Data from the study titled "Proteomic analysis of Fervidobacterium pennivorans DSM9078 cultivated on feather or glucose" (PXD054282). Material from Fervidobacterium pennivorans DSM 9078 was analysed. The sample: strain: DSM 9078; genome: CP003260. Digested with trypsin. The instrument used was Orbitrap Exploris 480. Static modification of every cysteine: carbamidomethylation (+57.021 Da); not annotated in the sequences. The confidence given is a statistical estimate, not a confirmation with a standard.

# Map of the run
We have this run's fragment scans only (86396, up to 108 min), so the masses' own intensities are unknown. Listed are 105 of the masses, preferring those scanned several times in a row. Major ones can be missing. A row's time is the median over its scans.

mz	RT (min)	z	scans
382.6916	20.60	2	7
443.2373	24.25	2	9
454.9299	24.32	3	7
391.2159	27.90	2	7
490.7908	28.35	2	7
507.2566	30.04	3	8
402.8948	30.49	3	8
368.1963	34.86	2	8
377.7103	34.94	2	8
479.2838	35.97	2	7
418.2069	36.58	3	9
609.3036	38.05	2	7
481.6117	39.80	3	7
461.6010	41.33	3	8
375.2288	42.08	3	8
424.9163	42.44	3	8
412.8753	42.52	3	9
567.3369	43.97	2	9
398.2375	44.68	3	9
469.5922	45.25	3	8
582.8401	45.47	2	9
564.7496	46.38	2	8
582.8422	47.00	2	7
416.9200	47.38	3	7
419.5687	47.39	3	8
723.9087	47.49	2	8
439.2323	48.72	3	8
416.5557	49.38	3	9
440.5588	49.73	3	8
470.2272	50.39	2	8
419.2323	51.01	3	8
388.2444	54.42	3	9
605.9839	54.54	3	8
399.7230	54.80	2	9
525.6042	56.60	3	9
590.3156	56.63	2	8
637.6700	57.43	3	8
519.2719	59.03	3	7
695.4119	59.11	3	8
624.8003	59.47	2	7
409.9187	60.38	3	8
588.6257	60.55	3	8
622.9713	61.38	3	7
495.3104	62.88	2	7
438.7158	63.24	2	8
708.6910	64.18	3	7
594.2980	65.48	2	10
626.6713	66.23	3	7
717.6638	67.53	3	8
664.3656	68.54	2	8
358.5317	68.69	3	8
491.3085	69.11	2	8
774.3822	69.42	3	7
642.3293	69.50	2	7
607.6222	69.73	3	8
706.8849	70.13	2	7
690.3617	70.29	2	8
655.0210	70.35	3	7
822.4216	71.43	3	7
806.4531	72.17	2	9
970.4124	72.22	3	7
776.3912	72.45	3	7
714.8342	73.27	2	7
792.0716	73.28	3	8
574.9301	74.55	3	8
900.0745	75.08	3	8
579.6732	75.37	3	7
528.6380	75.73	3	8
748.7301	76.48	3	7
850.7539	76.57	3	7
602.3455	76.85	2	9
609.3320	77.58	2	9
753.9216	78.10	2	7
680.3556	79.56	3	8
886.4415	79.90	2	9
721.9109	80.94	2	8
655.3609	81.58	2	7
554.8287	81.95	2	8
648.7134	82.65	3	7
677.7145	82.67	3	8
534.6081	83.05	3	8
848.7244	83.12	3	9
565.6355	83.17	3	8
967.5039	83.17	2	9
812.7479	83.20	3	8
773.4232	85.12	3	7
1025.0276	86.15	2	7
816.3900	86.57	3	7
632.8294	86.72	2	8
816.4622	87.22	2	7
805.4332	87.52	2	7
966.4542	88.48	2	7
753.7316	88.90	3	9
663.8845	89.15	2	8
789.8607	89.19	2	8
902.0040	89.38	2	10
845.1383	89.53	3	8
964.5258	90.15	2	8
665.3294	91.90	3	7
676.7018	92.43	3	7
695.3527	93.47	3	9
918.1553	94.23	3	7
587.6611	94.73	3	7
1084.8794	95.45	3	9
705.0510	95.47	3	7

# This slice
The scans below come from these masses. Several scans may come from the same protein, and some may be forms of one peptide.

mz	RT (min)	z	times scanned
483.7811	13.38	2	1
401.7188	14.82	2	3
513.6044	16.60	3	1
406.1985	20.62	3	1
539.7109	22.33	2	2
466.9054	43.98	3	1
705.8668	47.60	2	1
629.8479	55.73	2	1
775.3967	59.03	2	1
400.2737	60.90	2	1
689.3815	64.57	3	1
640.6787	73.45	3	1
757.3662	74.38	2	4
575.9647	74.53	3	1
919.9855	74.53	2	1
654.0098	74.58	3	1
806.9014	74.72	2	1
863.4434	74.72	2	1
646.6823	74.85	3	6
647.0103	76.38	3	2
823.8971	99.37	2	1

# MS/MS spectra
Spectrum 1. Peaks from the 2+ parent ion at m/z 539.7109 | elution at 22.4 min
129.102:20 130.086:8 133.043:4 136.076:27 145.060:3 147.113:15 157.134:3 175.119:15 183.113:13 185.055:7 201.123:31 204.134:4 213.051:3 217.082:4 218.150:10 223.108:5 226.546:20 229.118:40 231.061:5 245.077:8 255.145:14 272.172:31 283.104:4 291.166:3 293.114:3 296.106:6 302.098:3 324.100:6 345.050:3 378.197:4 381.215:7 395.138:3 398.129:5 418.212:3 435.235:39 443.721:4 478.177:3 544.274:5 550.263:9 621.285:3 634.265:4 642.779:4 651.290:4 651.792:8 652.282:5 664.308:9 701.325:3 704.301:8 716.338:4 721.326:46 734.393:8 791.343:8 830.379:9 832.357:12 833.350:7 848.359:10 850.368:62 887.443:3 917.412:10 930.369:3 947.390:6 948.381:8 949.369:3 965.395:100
Ions assigned: no ion series assigned
Sequence: unknown
Part of the spectrum fits: IDEGNDYPR, charge 2, m/z 539.74; its peaks: 175.119 y1 | 229.118 b2 | 272.172 y2 | 435.235 y3 | 550.263 y4 | 664.308 y5 | 721.326 y6 | 850.368 y7 | 965.395 y8

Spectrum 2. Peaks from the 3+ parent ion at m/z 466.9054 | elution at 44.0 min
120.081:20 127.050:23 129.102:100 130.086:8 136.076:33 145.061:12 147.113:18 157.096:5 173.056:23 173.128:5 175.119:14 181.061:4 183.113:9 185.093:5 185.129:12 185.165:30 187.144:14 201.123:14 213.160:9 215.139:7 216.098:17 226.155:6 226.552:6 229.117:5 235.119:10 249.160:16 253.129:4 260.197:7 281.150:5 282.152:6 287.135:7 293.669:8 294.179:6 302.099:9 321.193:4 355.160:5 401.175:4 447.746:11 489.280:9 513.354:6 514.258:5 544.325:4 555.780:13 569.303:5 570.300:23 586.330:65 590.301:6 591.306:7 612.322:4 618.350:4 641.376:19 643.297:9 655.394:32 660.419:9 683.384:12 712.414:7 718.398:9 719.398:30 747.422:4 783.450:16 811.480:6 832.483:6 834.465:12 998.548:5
Ions assigned: 147.113 y1 | 294.179 y2 | 544.325 y4 | 641.376 y5 | 321.193 y5^2 | 712.414 y6 | 783.450 y7 | 998.548 y9 | 173.056 b2 | 302.099 b3 | 129.102 y1-H2O | 130.086 y1-NH3 | 447.746 y8-NH3^2 | 145.061 a2 | 120.081 immonium F
Sequence: GDEVSQAAPHLFK - weak; GDEVSQAAPHIFK - weak
Mass alone cannot separate the I and L versions.
Source protein: ABC-type Fe3+-hydroxamate transport system, periplasmic component (Ferpe_0795, H9UBL8)

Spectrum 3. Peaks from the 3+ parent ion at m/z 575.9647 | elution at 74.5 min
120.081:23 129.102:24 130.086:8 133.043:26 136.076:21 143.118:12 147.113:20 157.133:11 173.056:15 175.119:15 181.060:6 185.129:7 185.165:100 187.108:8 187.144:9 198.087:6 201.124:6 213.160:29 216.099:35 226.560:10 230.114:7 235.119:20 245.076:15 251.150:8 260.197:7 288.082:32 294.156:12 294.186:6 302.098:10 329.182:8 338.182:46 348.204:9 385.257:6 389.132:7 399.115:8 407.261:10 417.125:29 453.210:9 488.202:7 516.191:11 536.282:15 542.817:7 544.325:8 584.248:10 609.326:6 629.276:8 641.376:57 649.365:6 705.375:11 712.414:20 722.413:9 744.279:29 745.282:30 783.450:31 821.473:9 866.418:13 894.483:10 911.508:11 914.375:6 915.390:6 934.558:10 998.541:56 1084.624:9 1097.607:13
Ions assigned: 147.113 y1 | 407.261 y3 | 544.325 y4 | 641.376 y5 | 712.414 y6 | 783.450 y7 | 911.508 y8 | 998.541 y9 | 1097.607 y10 | 213.160 b2 | 629.276 b6 | 129.102 y1-H2O | 130.086 y1-NH3 | 894.483 y8-NH3 | 185.165 a2 | 288.082 int. DGD | 302.098 int. GDE | 348.204 int. PHL | 417.125 int. DGDE | 120.081 immonium F
Sequence: IVDGDEVSQAAPHLFK - weak; IVDGDEVSQAAPHIFK - weak
Mass alone cannot separate the I and L versions.
Source protein: ABC-type Fe3+-hydroxamate transport system, periplasmic component (Ferpe_0795, H9UBL8)

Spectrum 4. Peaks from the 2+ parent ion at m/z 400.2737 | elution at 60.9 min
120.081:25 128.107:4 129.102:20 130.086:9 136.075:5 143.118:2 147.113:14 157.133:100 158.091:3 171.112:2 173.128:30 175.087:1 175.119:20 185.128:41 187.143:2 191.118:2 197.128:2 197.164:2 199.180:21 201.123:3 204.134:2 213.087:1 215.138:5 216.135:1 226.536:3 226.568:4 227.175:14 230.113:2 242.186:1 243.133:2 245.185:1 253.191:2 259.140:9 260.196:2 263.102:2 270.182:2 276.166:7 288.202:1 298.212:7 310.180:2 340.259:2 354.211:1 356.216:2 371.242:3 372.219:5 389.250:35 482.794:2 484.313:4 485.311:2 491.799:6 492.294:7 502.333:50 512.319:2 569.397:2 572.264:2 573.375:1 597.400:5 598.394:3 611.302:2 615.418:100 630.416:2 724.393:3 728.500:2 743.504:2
Ions assigned: 175.119 y1 | 276.166 y2 | 389.250 y3 | 502.333 y4 | 615.418 y5 | 728.500 y6 | 185.128 b2 | 298.212 b3 | 158.091 y1-NH3 | 259.140 y2-NH3 | 371.242 y3-H2O | 485.311 y4-NH3 | 598.394 y5-NH3 | 157.133 a2 | 187.143 int. LT-CO | 197.128 int. LT-H2O | 199.180 int. IL-CO | 215.138 int. LT | 227.175 int. IL | 340.259 int. ILL
Sequence: AILLLTR - very strong
Source protein: Exodeoxyribonuclease VII (ENU12_04250, A0A7V4CMT5)

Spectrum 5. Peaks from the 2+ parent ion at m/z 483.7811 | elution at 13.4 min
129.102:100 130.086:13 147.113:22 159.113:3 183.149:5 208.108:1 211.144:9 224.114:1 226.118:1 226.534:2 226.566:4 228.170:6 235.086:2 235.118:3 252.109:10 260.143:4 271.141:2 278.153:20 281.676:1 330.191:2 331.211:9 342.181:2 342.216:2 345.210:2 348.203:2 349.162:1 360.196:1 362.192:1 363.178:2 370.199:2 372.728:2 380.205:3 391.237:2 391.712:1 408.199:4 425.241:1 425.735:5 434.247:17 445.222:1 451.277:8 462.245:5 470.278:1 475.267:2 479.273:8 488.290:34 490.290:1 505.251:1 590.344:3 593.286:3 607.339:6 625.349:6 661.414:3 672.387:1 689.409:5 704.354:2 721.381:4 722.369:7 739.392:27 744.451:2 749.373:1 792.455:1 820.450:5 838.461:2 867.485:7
Ions assigned: 147.113 y1 | 278.153 y2 | 391.237 y3 | 488.290 y4 | 625.349 y5 | 739.392 y6 | 370.199 y6^2 | 867.485 y7 | 434.247 y7^2 | 228.170 b2 | 342.216 b3 | 479.273 b4 | 689.409 b6 | 345.210 b6^2 | 820.450 b7 | 129.102 y1-H2O | 130.086 y1-NH3 | 260.143 y2-H2O | 470.278 y4-H2O | 722.369 y6-NH3 | 425.735 y7-NH3^2 | 211.144 b2-NH3 | 462.245 b4-NH3 | 672.387 b6-NH3 | 451.277 a4 | 661.414 a6 | 792.455 a7 | 475.267 parent-NH3^2 | 224.114 int. NH-CO | 235.118 int. HP | 252.109 int. NH | 342.181 int. PIM | 348.203 int. HPI | 349.162 int. NHP | 380.205 int. KNH
Sequence: VKNHPIMK - very strong
Source protein: ABC-type Fe3+-hydroxamate transport system, periplasmic component (Ferpe_0795, H9UBL8)

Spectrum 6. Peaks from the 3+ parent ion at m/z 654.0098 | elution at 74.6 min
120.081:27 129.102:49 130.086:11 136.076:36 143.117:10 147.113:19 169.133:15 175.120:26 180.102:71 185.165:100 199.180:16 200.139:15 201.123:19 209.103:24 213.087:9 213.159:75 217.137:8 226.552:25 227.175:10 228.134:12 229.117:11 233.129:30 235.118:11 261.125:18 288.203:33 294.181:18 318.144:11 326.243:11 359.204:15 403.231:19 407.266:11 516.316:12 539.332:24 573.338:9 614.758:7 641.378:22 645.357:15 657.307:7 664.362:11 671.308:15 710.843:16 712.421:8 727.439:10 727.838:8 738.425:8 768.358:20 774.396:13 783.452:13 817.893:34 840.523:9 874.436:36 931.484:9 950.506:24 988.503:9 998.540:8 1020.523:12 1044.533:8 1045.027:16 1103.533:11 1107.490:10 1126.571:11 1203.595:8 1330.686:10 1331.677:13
Ions assigned: 147.113 y1 | 294.181 y2 | 407.266 y3 | 641.378 y5 | 712.421 y6 | 783.452 y7 | 998.540 y9 | 710.843 y13^2 | 768.358 y14^2 | 817.893 y15^2 | 874.436 y16^2 | 213.159 b2 | 326.243 b3 | 129.102 y1-H2O | 130.086 y1-NH3 | 185.165 a2 | 120.081 immonium F
Sequence: VLIVDGDEVSQAAPHLFK, carrying a sodium ion in place of a proton (+21.982 Da) at an undetermined site - weak; VLIVDGDEVSQAAPHIFK with a sodium ion in place of a proton (+21.982 Da) (unlocalised) - weak
Mass alone cannot separate the I and L versions.
Source protein: ABC-type Fe3+-hydroxamate transport system, periplasmic component (Ferpe_0795, H9UBL8)

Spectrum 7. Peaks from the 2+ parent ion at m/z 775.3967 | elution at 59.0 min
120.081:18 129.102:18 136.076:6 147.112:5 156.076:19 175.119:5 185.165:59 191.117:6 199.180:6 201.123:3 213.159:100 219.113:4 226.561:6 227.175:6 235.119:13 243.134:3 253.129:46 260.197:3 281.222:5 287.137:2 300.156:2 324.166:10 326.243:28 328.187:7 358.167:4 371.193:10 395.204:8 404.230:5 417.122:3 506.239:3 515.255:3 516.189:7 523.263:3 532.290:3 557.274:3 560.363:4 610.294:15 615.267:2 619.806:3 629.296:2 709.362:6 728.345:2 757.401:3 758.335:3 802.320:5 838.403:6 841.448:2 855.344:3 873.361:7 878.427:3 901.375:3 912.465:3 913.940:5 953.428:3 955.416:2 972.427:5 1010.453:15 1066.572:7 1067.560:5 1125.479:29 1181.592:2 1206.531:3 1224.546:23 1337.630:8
Ions assigned: 156.076 y1 | 253.129 y2 | 324.166 y3 | 395.204 y4 | 523.263 y5 | 610.294 y6 | 709.362 y7 | 838.403 y8 | 953.428 y9 | 1010.453 y10 | 1125.479 y11 | 1224.546 y12 | 1337.630 y13 | 213.159 b2 | 326.243 b3 | 235.119 y2-H2O | 506.239 y5-NH3 | 1206.531 y12-H2O | 185.165 a2 | 199.180 int. LI-CO | 227.175 int. LI | 287.137 int. SQA | 328.187 int. IVD | 417.122 int. DGDE
Sequence: VLIVDGDEVSQAAPH - very strong
Source protein: ABC-type Fe3+-hydroxamate transport system, periplasmic component (Ferpe_0795, H9UBL8)

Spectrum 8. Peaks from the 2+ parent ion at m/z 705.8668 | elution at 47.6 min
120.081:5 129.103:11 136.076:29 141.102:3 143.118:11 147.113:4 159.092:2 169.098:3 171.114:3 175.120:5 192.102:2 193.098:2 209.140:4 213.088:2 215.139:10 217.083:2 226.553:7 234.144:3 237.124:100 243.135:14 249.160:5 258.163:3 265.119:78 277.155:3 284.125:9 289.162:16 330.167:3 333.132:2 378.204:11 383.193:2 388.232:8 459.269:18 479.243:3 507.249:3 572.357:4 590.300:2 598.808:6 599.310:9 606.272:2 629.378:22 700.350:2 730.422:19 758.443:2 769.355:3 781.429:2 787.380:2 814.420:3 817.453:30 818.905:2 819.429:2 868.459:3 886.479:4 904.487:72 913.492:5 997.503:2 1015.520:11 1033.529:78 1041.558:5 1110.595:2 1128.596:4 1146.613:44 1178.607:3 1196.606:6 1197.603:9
Ions assigned: no ion series assigned
Sequence: unassigned

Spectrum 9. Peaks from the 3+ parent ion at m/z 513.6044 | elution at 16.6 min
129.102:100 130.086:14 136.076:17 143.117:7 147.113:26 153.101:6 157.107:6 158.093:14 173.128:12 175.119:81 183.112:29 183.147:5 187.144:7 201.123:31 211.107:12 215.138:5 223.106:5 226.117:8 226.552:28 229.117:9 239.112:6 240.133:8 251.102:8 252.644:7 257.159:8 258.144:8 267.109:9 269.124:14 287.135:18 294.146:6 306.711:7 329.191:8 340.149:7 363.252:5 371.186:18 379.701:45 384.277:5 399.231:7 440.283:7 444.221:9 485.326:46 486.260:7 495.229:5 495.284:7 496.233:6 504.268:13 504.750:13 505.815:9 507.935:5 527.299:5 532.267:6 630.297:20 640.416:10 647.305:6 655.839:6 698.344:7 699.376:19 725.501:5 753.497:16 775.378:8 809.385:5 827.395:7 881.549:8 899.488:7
Ions assigned: 147.113 y1 | 294.146 y2 | 252.644 y4^2 | 527.299 y9^2 | 655.839 y11^2 | 229.117 b2 | 129.102 y1-H2O | 130.086 y1-NH3 | 440.283 y4-CH4SO | 211.107 b2-H2O | 340.149 b3-H2O | 201.123 a2 | 507.935 parent-NH3^3
Sequence: EVEQAVKNHPIM(ox)K - strong
Source protein: ABC-type Fe3+-hydroxamate transport system, periplasmic component (Ferpe_0795, H9UBL8)

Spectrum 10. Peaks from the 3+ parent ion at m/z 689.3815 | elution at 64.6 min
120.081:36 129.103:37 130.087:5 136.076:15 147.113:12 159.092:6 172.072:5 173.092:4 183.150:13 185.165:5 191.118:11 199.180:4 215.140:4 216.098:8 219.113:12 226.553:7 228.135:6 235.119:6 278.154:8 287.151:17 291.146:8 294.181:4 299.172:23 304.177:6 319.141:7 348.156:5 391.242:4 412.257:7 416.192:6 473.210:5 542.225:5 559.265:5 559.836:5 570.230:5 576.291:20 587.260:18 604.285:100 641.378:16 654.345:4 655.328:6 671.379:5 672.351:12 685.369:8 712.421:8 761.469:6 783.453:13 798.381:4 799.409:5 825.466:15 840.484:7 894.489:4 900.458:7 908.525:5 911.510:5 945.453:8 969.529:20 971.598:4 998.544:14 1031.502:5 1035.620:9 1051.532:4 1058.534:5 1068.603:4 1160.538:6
Ions assigned: 147.113 y1 | 294.181 y2 | 641.378 y5 | 712.421 y6 | 783.453 y7 | 911.510 y8 | 998.544 y9 | 840.484 b8 | 969.529 b9 | 1068.603 b10 | 129.103 y1-H2O | 130.087 y1-NH3 | 894.489 y8-NH3 | 120.081 immonium F
Sequence: KVLIVDGDEVSQAAPHLFK - weak; KVLIVDGDEVSQAAPHIFK - weak
Mass alone cannot separate the I and L versions.
Source protein: ABC-type Fe3+-hydroxamate transport system, periplasmic component (Ferpe_0795, H9UBL8)

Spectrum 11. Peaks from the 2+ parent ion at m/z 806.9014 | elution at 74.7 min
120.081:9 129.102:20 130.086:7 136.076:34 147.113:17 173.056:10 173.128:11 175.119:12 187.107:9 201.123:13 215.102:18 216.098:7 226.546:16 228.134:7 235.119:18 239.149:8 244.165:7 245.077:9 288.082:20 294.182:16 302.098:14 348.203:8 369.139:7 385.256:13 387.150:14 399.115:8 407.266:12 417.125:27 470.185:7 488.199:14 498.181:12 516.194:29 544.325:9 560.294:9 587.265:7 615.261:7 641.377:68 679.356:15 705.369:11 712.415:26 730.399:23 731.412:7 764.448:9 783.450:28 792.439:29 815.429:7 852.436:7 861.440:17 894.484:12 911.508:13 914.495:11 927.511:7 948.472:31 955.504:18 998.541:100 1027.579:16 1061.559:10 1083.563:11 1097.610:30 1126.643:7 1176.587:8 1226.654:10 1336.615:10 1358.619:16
Ions assigned: 147.113 y1 | 294.182 y2 | 407.266 y3 | 544.325 y4 | 641.377 y5 | 712.415 y6 | 783.450 y7 | 911.508 y8 | 998.541 y9 | 1097.610 y10 | 1226.654 y11 | 215.102 b2 | 387.150 b4 | 516.194 b5 | 615.261 b6 | 129.102 y1-H2O | 130.086 y1-NH3 | 894.484 y8-NH3 | 369.139 b4-H2O | 498.181 b5-H2O | 187.107 a2 | 488.199 a5 | 587.265 a6 | 173.056 int. DG | 216.098 int. SQ | 235.119 int. PH | 245.077 int. DE | 288.082 int. DGD | 302.098 int. GDE | 348.203 int. PHL | 417.125 int. DGDE | 120.081 immonium F
Sequence: VDGDEVSQAAPHLFK - weak; VDGDEVSQAAPHIFK - weak
Mass alone cannot separate the I and L versions.
Source protein: ABC-type Fe3+-hydroxamate transport system, periplasmic component (Ferpe_0795, H9UBL8)

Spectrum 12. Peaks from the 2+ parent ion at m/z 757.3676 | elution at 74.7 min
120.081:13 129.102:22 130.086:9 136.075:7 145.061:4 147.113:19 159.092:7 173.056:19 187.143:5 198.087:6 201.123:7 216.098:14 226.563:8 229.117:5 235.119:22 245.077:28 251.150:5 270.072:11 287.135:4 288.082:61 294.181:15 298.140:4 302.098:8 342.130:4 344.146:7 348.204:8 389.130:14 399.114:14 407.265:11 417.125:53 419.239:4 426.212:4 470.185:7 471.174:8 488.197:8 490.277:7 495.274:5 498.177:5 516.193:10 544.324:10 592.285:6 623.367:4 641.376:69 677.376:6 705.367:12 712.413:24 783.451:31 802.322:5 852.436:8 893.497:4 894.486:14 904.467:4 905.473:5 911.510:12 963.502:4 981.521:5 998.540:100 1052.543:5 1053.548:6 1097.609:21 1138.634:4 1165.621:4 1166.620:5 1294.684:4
Ions assigned: 147.113 y1 | 294.181 y2 | 407.265 y3 | 544.324 y4 | 641.376 y5 | 712.413 y6 | 783.451 y7 | 911.510 y8 | 998.540 y9 | 1097.609 y10 | 173.056 b2 | 288.082 b3 | 417.125 b4 | 516.193 b5 | 802.322 b8 | 129.102 y1-H2O | 130.086 y1-NH3 | 894.486 y8-NH3 | 981.521 y9-NH3 | 270.072 b3-H2O | 399.114 b4-H2O | 145.061 a2 | 389.130 a4 | 488.197 a5 | 198.087 int. SQ-H2O | 201.123 int. EV-CO | 216.098 int. SQ | 229.117 int. EV | 235.119 int. PH | 245.077 int. DE | 251.150 int. HL | 287.135 int. SQA | 302.098 int. GDE | 344.146 int. DEV | 348.204 int. PHL | 419.239 int. APHL | 495.274 int. PHLF | 120.081 immonium F
Sequence: DGDEVSQAAPHLFK - weak; DGDEVSQAAPHIFK - weak
Mass alone cannot separate the I and L versions.
Source protein: ABC-type Fe3+-hydroxamate transport system, periplasmic component (Ferpe_0795, H9UBL8)

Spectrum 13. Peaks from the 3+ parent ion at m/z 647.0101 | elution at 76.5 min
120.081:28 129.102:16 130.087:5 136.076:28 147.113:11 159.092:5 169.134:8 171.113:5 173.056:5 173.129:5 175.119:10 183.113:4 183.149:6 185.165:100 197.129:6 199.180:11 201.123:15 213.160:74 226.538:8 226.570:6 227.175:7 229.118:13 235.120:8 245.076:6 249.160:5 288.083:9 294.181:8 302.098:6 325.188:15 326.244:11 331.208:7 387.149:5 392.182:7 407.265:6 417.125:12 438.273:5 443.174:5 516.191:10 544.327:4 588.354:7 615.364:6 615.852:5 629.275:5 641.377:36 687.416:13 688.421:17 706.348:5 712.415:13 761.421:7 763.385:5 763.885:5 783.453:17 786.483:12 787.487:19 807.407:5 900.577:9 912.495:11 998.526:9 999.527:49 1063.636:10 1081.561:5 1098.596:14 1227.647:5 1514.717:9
Ions assigned: 147.113 y1 | 294.181 y2 | 407.265 y3 | 544.327 y4 | 641.377 y5 | 712.415 y6 | 783.453 y7 | 912.495 y8 | 999.527 y9 | 1098.596 y10 | 1227.647 y11 | 1514.717 y14 | 213.160 b2 | 326.244 b3 | 129.102 y1-H2O | 130.087 y1-NH3 | 1081.561 y10-NH3 | 185.165 a2 | 173.056 int. DG | 199.180 int. LI-CO | 201.123 int. EV-CO | 227.175 int. LI | 229.118 int. EV | 235.120 int. PH | 245.076 int. DE | 288.083 int. DGD | 302.098 int. GDE | 387.149 int. VDGD | 417.125 int. DGDE | 120.081 immonium F
Sequence: VLIVDGDEVSQ(deam)AAPHLFK - weak; VLIVDGDEVSQ(deam)AAPHIFK - weak
Mass alone cannot separate the I and L versions.
Source protein: ABC-type Fe3+-hydroxamate transport system, periplasmic component (Ferpe_0795, H9UBL8)

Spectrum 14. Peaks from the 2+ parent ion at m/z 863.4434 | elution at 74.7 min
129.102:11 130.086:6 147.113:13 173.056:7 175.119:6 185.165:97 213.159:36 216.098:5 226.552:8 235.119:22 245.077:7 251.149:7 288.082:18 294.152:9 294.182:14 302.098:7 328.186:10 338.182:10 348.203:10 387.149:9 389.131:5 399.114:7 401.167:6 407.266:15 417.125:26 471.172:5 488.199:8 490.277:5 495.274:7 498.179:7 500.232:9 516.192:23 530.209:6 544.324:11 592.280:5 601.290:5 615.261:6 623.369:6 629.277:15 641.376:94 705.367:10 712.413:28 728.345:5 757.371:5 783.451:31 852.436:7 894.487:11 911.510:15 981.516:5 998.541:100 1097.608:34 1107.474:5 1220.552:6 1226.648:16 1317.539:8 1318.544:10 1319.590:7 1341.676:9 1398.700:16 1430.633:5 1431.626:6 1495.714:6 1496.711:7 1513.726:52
Ions assigned: 147.113 y1 | 294.182 y2 | 407.266 y3 | 544.324 y4 | 641.376 y5 | 712.413 y6 | 783.451 y7 | 911.510 y8 | 998.541 y9 | 1097.608 y10 | 1226.648 y11 | 1341.676 y12 | 1398.700 y13 | 1513.726 y14 | 757.371 y14^2 | 213.159 b2 | 328.186 b3 | 500.232 b5 | 629.277 b6 | 728.345 b7 | 129.102 y1-H2O | 130.086 y1-NH3 | 894.487 y8-NH3 | 981.516 y9-NH3 | 1495.714 y14-H2O | 1496.711 y14-NH3 | 185.165 a2 | 173.056 int. DG | 216.098 int. SQ | 235.119 int. PH | 245.077 int. DE | 251.149 int. HL | 288.082 int. DGD | 302.098 int. GDE | 348.203 int. PHL | 387.149 int. VDGD | 401.167 int. GDEV | 417.125 int. DGDE | 495.274 int. PHLF
Sequence: IVDGDEVSQAAPHLFK - weak; IVDGDEVSQAAPHIFK - weak
Mass alone cannot separate the I and L versions.
Source protein: ABC-type Fe3+-hydroxamate transport system, periplasmic component (Ferpe_0795, H9UBL8)

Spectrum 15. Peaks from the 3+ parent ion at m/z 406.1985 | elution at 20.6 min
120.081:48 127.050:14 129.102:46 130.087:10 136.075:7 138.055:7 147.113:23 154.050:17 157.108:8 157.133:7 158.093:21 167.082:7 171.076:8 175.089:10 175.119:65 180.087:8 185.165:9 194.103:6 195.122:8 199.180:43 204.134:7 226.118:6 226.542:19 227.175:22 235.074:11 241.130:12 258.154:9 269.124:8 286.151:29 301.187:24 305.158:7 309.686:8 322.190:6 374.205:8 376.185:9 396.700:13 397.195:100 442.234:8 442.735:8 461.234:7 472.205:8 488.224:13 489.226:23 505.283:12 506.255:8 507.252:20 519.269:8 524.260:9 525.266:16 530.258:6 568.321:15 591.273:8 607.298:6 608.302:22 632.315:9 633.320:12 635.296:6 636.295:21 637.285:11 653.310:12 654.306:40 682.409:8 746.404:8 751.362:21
Ions assigned: no ion series assigned
Sequence: not identified

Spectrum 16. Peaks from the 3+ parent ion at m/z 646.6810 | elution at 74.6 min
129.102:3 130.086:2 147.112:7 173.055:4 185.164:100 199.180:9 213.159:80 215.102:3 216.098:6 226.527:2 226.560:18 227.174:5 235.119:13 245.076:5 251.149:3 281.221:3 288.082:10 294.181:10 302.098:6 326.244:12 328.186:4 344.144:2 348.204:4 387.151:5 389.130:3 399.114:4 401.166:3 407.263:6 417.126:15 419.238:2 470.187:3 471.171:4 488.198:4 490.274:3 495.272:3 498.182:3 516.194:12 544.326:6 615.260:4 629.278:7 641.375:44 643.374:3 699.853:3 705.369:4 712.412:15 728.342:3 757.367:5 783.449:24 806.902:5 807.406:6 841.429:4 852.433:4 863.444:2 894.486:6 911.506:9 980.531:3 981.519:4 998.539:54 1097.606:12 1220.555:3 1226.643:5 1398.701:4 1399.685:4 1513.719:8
Ions assigned: 147.112 y1 | 294.181 y2 | 407.263 y3 | 544.326 y4 | 641.375 y5 | 712.412 y6 | 783.449 y7 | 911.506 y8 | 998.539 y9 | 1097.606 y10 | 1398.701 y13 | 699.853 y13^2 | 1513.719 y14 | 757.367 y14^2 | 806.902 y15^2 | 863.444 y16^2 | 213.159 b2 | 326.244 b3 | 841.429 b8 | 129.102 y1-H2O | 130.086 y1-NH3 | 894.486 y8-NH3 | 980.531 y9-H2O | 981.519 y9-NH3 | 185.164 a2 | 173.055 int. DG | 199.180 int. LI-CO | 215.102 int. VD | 216.098 int. SQ | 227.174 int. LI | 235.119 int. PH | 245.076 int. DE | 251.149 int. HL | 288.082 int. DGD | 302.098 int. GDE | 328.186 int. IVD | 344.144 int. DEV | 348.204 int. PHL | 387.151 int. VDGD | 401.166 int. GDEV | 417.126 int. DGDE | 419.238 int. APHL | 495.272 int. PHLF | 807.406 y15^2 13C
Sequence: VLIVDGDEVSQAAPHLFK - weak; VLIVDGDEVSQAAPHIFK - weak
Mass alone cannot separate the I and L versions.
Source protein: ABC-type Fe3+-hydroxamate transport system, periplasmic component (Ferpe_0795, H9UBL8)

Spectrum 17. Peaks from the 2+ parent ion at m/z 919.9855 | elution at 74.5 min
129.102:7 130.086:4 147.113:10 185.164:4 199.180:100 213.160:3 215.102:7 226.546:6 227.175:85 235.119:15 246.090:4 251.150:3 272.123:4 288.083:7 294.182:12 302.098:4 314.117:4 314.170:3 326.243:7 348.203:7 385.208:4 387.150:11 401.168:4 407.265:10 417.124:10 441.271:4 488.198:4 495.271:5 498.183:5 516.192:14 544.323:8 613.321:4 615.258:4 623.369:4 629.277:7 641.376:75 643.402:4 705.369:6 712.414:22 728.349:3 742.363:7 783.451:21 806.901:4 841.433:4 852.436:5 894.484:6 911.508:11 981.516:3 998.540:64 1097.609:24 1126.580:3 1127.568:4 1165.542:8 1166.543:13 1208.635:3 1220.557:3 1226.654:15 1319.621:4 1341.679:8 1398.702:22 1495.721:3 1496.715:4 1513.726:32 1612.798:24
Ions assigned: 147.113 y1 | 294.182 y2 | 407.265 y3 | 544.323 y4 | 641.376 y5 | 712.414 y6 | 783.451 y7 | 911.508 y8 | 998.540 y9 | 1097.609 y10 | 1226.654 y11 | 1341.679 y12 | 1398.702 y13 | 1513.726 y14 | 1612.798 y15 | 806.901 y15^2 | 227.175 b2 | 326.243 b3 | 441.271 b4 | 613.321 b6 | 742.363 b7 | 841.433 b8 | 129.102 y1-H2O | 130.086 y1-NH3 | 894.484 y8-NH3 | 981.516 y9-NH3 | 1208.635 y11-H2O | 1495.721 y14-H2O | 199.180 a2 | 185.164 int. IV-CO | 213.160 int. IV | 215.102 int. VD | 235.119 int. PH | 251.150 int. HL | 272.123 int. VDG | 288.083 int. DGD | 302.098 int. GDE | 348.203 int. PHL | 385.208 int. IVDG | 387.150 int. VDGD | 401.168 int. GDEV | 417.124 int. DGDE | 495.271 int. PHLF | 1496.715 y14-H2O 13C
Sequence: LIVDGDEVSQAAPHLFK - weak; LIVDGDEVSQAAPHIFK - weak
Mass alone cannot separate the I and L versions.
Source protein: ABC-type Fe3+-hydroxamate transport system, periplasmic component (Ferpe_0795, H9UBL8)

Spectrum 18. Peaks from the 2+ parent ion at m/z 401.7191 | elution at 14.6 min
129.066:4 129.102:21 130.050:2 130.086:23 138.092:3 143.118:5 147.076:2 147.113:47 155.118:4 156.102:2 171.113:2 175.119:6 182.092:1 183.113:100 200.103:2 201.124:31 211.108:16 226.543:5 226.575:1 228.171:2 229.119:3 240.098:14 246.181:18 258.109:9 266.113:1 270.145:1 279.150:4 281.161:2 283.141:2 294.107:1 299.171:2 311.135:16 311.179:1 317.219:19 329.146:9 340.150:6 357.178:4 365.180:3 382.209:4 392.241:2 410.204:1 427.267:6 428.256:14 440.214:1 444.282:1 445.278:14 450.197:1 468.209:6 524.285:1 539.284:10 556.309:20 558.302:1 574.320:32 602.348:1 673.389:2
Ions assigned: 147.113 y1 | 246.181 y2 | 317.219 y3 | 445.278 y4 | 574.320 y5 | 673.389 y6 | 229.119 b2 | 129.102 y1-H2O | 130.086 y1-NH3 | 228.171 y2-H2O | 427.267 y4-H2O | 428.256 y4-NH3 | 556.309 y5-H2O | 279.150 y5-NH3^2 | 211.108 b2-H2O | 340.150 b3-H2O | 468.209 b4-H2O | 201.124 a2 | 143.118 int. AV-CO | 171.113 int. AV | 200.103 int. QA | 240.098 int. EQ-H2O | 258.109 int. EQ | 299.171 int. QAV | 311.135 int. EQA-H2O | 329.146 int. EQA | 357.178 int. VEQ
Sequence: EVEQAVK - very strong
Source protein: ABC-type Fe3+-hydroxamate transport system, periplasmic component (Ferpe_0795, H9UBL8)

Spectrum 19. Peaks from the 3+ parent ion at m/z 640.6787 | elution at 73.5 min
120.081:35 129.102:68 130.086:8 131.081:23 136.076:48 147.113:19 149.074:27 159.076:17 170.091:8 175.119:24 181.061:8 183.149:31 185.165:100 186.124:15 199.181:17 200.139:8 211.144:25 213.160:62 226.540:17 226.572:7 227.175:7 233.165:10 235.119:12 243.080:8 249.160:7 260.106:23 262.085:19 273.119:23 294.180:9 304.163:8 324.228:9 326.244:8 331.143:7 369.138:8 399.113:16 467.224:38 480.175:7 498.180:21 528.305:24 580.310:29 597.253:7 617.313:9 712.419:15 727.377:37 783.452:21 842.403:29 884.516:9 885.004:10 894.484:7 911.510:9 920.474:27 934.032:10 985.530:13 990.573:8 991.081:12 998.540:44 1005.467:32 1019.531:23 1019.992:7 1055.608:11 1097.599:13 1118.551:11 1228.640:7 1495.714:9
Ions assigned: 147.113 y1 | 294.180 y2 | 712.419 y6 | 783.452 y7 | 911.510 y8 | 998.540 y9 | 1097.599 y10 | 1495.714 y14 | 213.160 b2 | 326.244 b3 | 129.102 y1-H2O | 130.086 y1-NH3 | 894.484 y8-NH3 | 185.165 a2 | 369.138 int. VD(-h2o)GD | 399.113 int. D(-h2o)GDE | 120.081 immonium F
Sequence: VLIVD(-h2o)GDEVSQAAPHLFK - very weak; VLIVD(-h2o)GDEVSQAAPHIFK - very weak; VLIVDGD(-h2o)EVSQAAPHLFK - very weak; VLIVDGDE(-h2o)VSQAAPHLFK - very weak
Source protein: ABC-type Fe3+-hydroxamate transport system, periplasmic component (Ferpe_0795, H9UBL8)

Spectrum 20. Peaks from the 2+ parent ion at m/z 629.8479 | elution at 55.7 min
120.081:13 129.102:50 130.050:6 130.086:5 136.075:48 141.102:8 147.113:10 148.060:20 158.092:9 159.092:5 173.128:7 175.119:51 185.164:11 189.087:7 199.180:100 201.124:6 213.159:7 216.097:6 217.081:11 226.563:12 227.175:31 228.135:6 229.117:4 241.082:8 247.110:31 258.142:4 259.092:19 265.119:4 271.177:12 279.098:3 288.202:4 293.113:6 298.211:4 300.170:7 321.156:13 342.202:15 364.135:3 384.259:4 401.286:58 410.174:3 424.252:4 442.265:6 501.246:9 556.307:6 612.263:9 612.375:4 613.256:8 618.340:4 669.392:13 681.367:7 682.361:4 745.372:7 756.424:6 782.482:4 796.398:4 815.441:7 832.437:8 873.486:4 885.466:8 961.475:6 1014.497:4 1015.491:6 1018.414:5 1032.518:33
Ions assigned: 147.113 y1 | 961.475 y8 | 1032.518 y9 | 227.175 b2 | 298.211 b3 | 756.424 b7 | 885.466 b8 | 129.102 y1-H2O | 130.086 y1-NH3 | 1014.497 y9-H2O | 1015.491 y9-NH3 | 199.180 a2
Sequence: ILALSEEEINK - very strong
Source protein: Exodeoxyribonuclease VII (ENU12_04250, A0A7V4CMT5)

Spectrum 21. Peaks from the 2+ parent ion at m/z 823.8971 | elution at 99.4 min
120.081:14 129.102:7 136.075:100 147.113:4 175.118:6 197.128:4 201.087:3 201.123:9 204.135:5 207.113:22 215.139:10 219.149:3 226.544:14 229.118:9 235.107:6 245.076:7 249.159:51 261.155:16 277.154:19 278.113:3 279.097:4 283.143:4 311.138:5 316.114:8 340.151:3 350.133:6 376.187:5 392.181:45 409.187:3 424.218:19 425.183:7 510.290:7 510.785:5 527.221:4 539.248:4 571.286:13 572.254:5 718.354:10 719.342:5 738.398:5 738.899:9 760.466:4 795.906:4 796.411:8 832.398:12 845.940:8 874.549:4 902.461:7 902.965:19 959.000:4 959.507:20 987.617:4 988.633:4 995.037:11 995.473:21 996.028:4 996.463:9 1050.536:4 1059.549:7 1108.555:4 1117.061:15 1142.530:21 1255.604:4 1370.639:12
Ions assigned: 147.113 y1 | 204.135 y2 | 261.155 y3 | 424.218 y4 | 571.286 y5 | 718.354 y6 | 832.398 y7 | 1142.530 y9 | 1255.604 y10 | 1370.639 y11 | 277.154 b2 | 392.181 b3 | 129.102 y1-H2O | 249.159 a2 | 201.123 int. LD-CO | 229.118 int. LD | 278.113 int. YN | 283.143 int. FY-CO | 311.138 int. FY | 376.187 int. DIF | 409.187 int. NFF | 425.183 int. FYN | 539.248 int. DIFY | 120.081 immonium F | 136.075 immonium Y
Sequence: YLDIFYNFFYGGK - very strong
Source protein: ABC-type Fe3+-hydroxamate transport system, periplasmic component (Ferpe_0795, H9UBL8)

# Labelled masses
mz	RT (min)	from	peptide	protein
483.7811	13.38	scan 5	VKNHPIMK	ABC-type Fe3+-hydroxamate transport system, periplasmic component (H9UBL8)
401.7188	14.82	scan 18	EVEQAVK	ABC-type Fe3+-hydroxamate transport system, periplasmic component (H9UBL8)
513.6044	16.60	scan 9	EVEQAVKNHPIM(ox)K	ABC-type Fe3+-hydroxamate transport system, periplasmic component (H9UBL8)
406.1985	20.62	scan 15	no label	-
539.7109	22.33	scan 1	no label	-
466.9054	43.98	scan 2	GDEVSQAAPHLFK (I or L uncertain)	ABC-type Fe3+-hydroxamate transport system, periplasmic component (H9UBL8)
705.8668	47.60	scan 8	no label	-
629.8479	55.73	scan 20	ILALSEEEINK	Exodeoxyribonuclease VII (A0A7V4CMT5)
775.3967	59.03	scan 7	VLIVDGDEVSQAAPH	ABC-type Fe3+-hydroxamate transport system, periplasmic component (H9UBL8)
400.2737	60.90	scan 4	AILLLTR	Exodeoxyribonuclease VII (A0A7V4CMT5)
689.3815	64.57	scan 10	KVLIVDGDEVSQAAPHLFK (I or L uncertain)	ABC-type Fe3+-hydroxamate transport system, periplasmic component (H9UBL8)
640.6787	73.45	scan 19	VLIVD(-h2o)GDEVSQAAPHLFK (site uncertain)	ABC-type Fe3+-hydroxamate transport system, periplasmic component (H9UBL8)
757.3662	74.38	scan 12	DGDEVSQAAPHLFK (I or L uncertain)	ABC-type Fe3+-hydroxamate transport system, periplasmic component (H9UBL8)
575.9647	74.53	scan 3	IVDGDEVSQAAPHLFK (I or L uncertain)	ABC-type Fe3+-hydroxamate transport system, periplasmic component (H9UBL8)
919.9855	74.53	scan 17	LIVDGDEVSQAAPHLFK (I or L uncertain)	ABC-type Fe3+-hydroxamate transport system, periplasmic component (H9UBL8)
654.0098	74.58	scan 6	VLIVDGDEVSQAAPHLFK and a sodium ion in place of a proton (+21.982 Da), position not fixed by the fragments (I or L uncertain)	ABC-type Fe3+-hydroxamate transport system, periplasmic component (H9UBL8)
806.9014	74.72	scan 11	VDGDEVSQAAPHLFK (I or L uncertain)	ABC-type Fe3+-hydroxamate transport system, periplasmic component (H9UBL8)
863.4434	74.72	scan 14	IVDGDEVSQAAPHLFK (I or L uncertain)	ABC-type Fe3+-hydroxamate transport system, periplasmic component (H9UBL8)
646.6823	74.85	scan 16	VLIVDGDEVSQAAPHLFK (I or L uncertain)	ABC-type Fe3+-hydroxamate transport system, periplasmic component (H9UBL8)
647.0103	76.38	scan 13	VLIVDGDEVSQ(deam)AAPHLFK (I or L uncertain)	ABC-type Fe3+-hydroxamate transport system, periplasmic component (H9UBL8)
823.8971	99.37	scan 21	YLDIFYNFFYGGK	ABC-type Fe3+-hydroxamate transport system, periplasmic component (H9UBL8)

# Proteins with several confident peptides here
- Scans 2, 3, 5, 6, 7, 9, 10, 11, 12, 13, 14, 16, 17, 18, 19 and 21: 12 peptides of ABC-type Fe3+-hydroxamate transport system, periplasmic component (Ferpe_0795, H9UBL8). These scans cover residues 250-262 and 271-302 of its 302 residues.
- Scans 4 and 20: 2 peptides of Exodeoxyribonuclease VII (ENU12_04250, A0A7V4CMT5). These scans cover residues 12-22 and 56-62 of its 90 residues.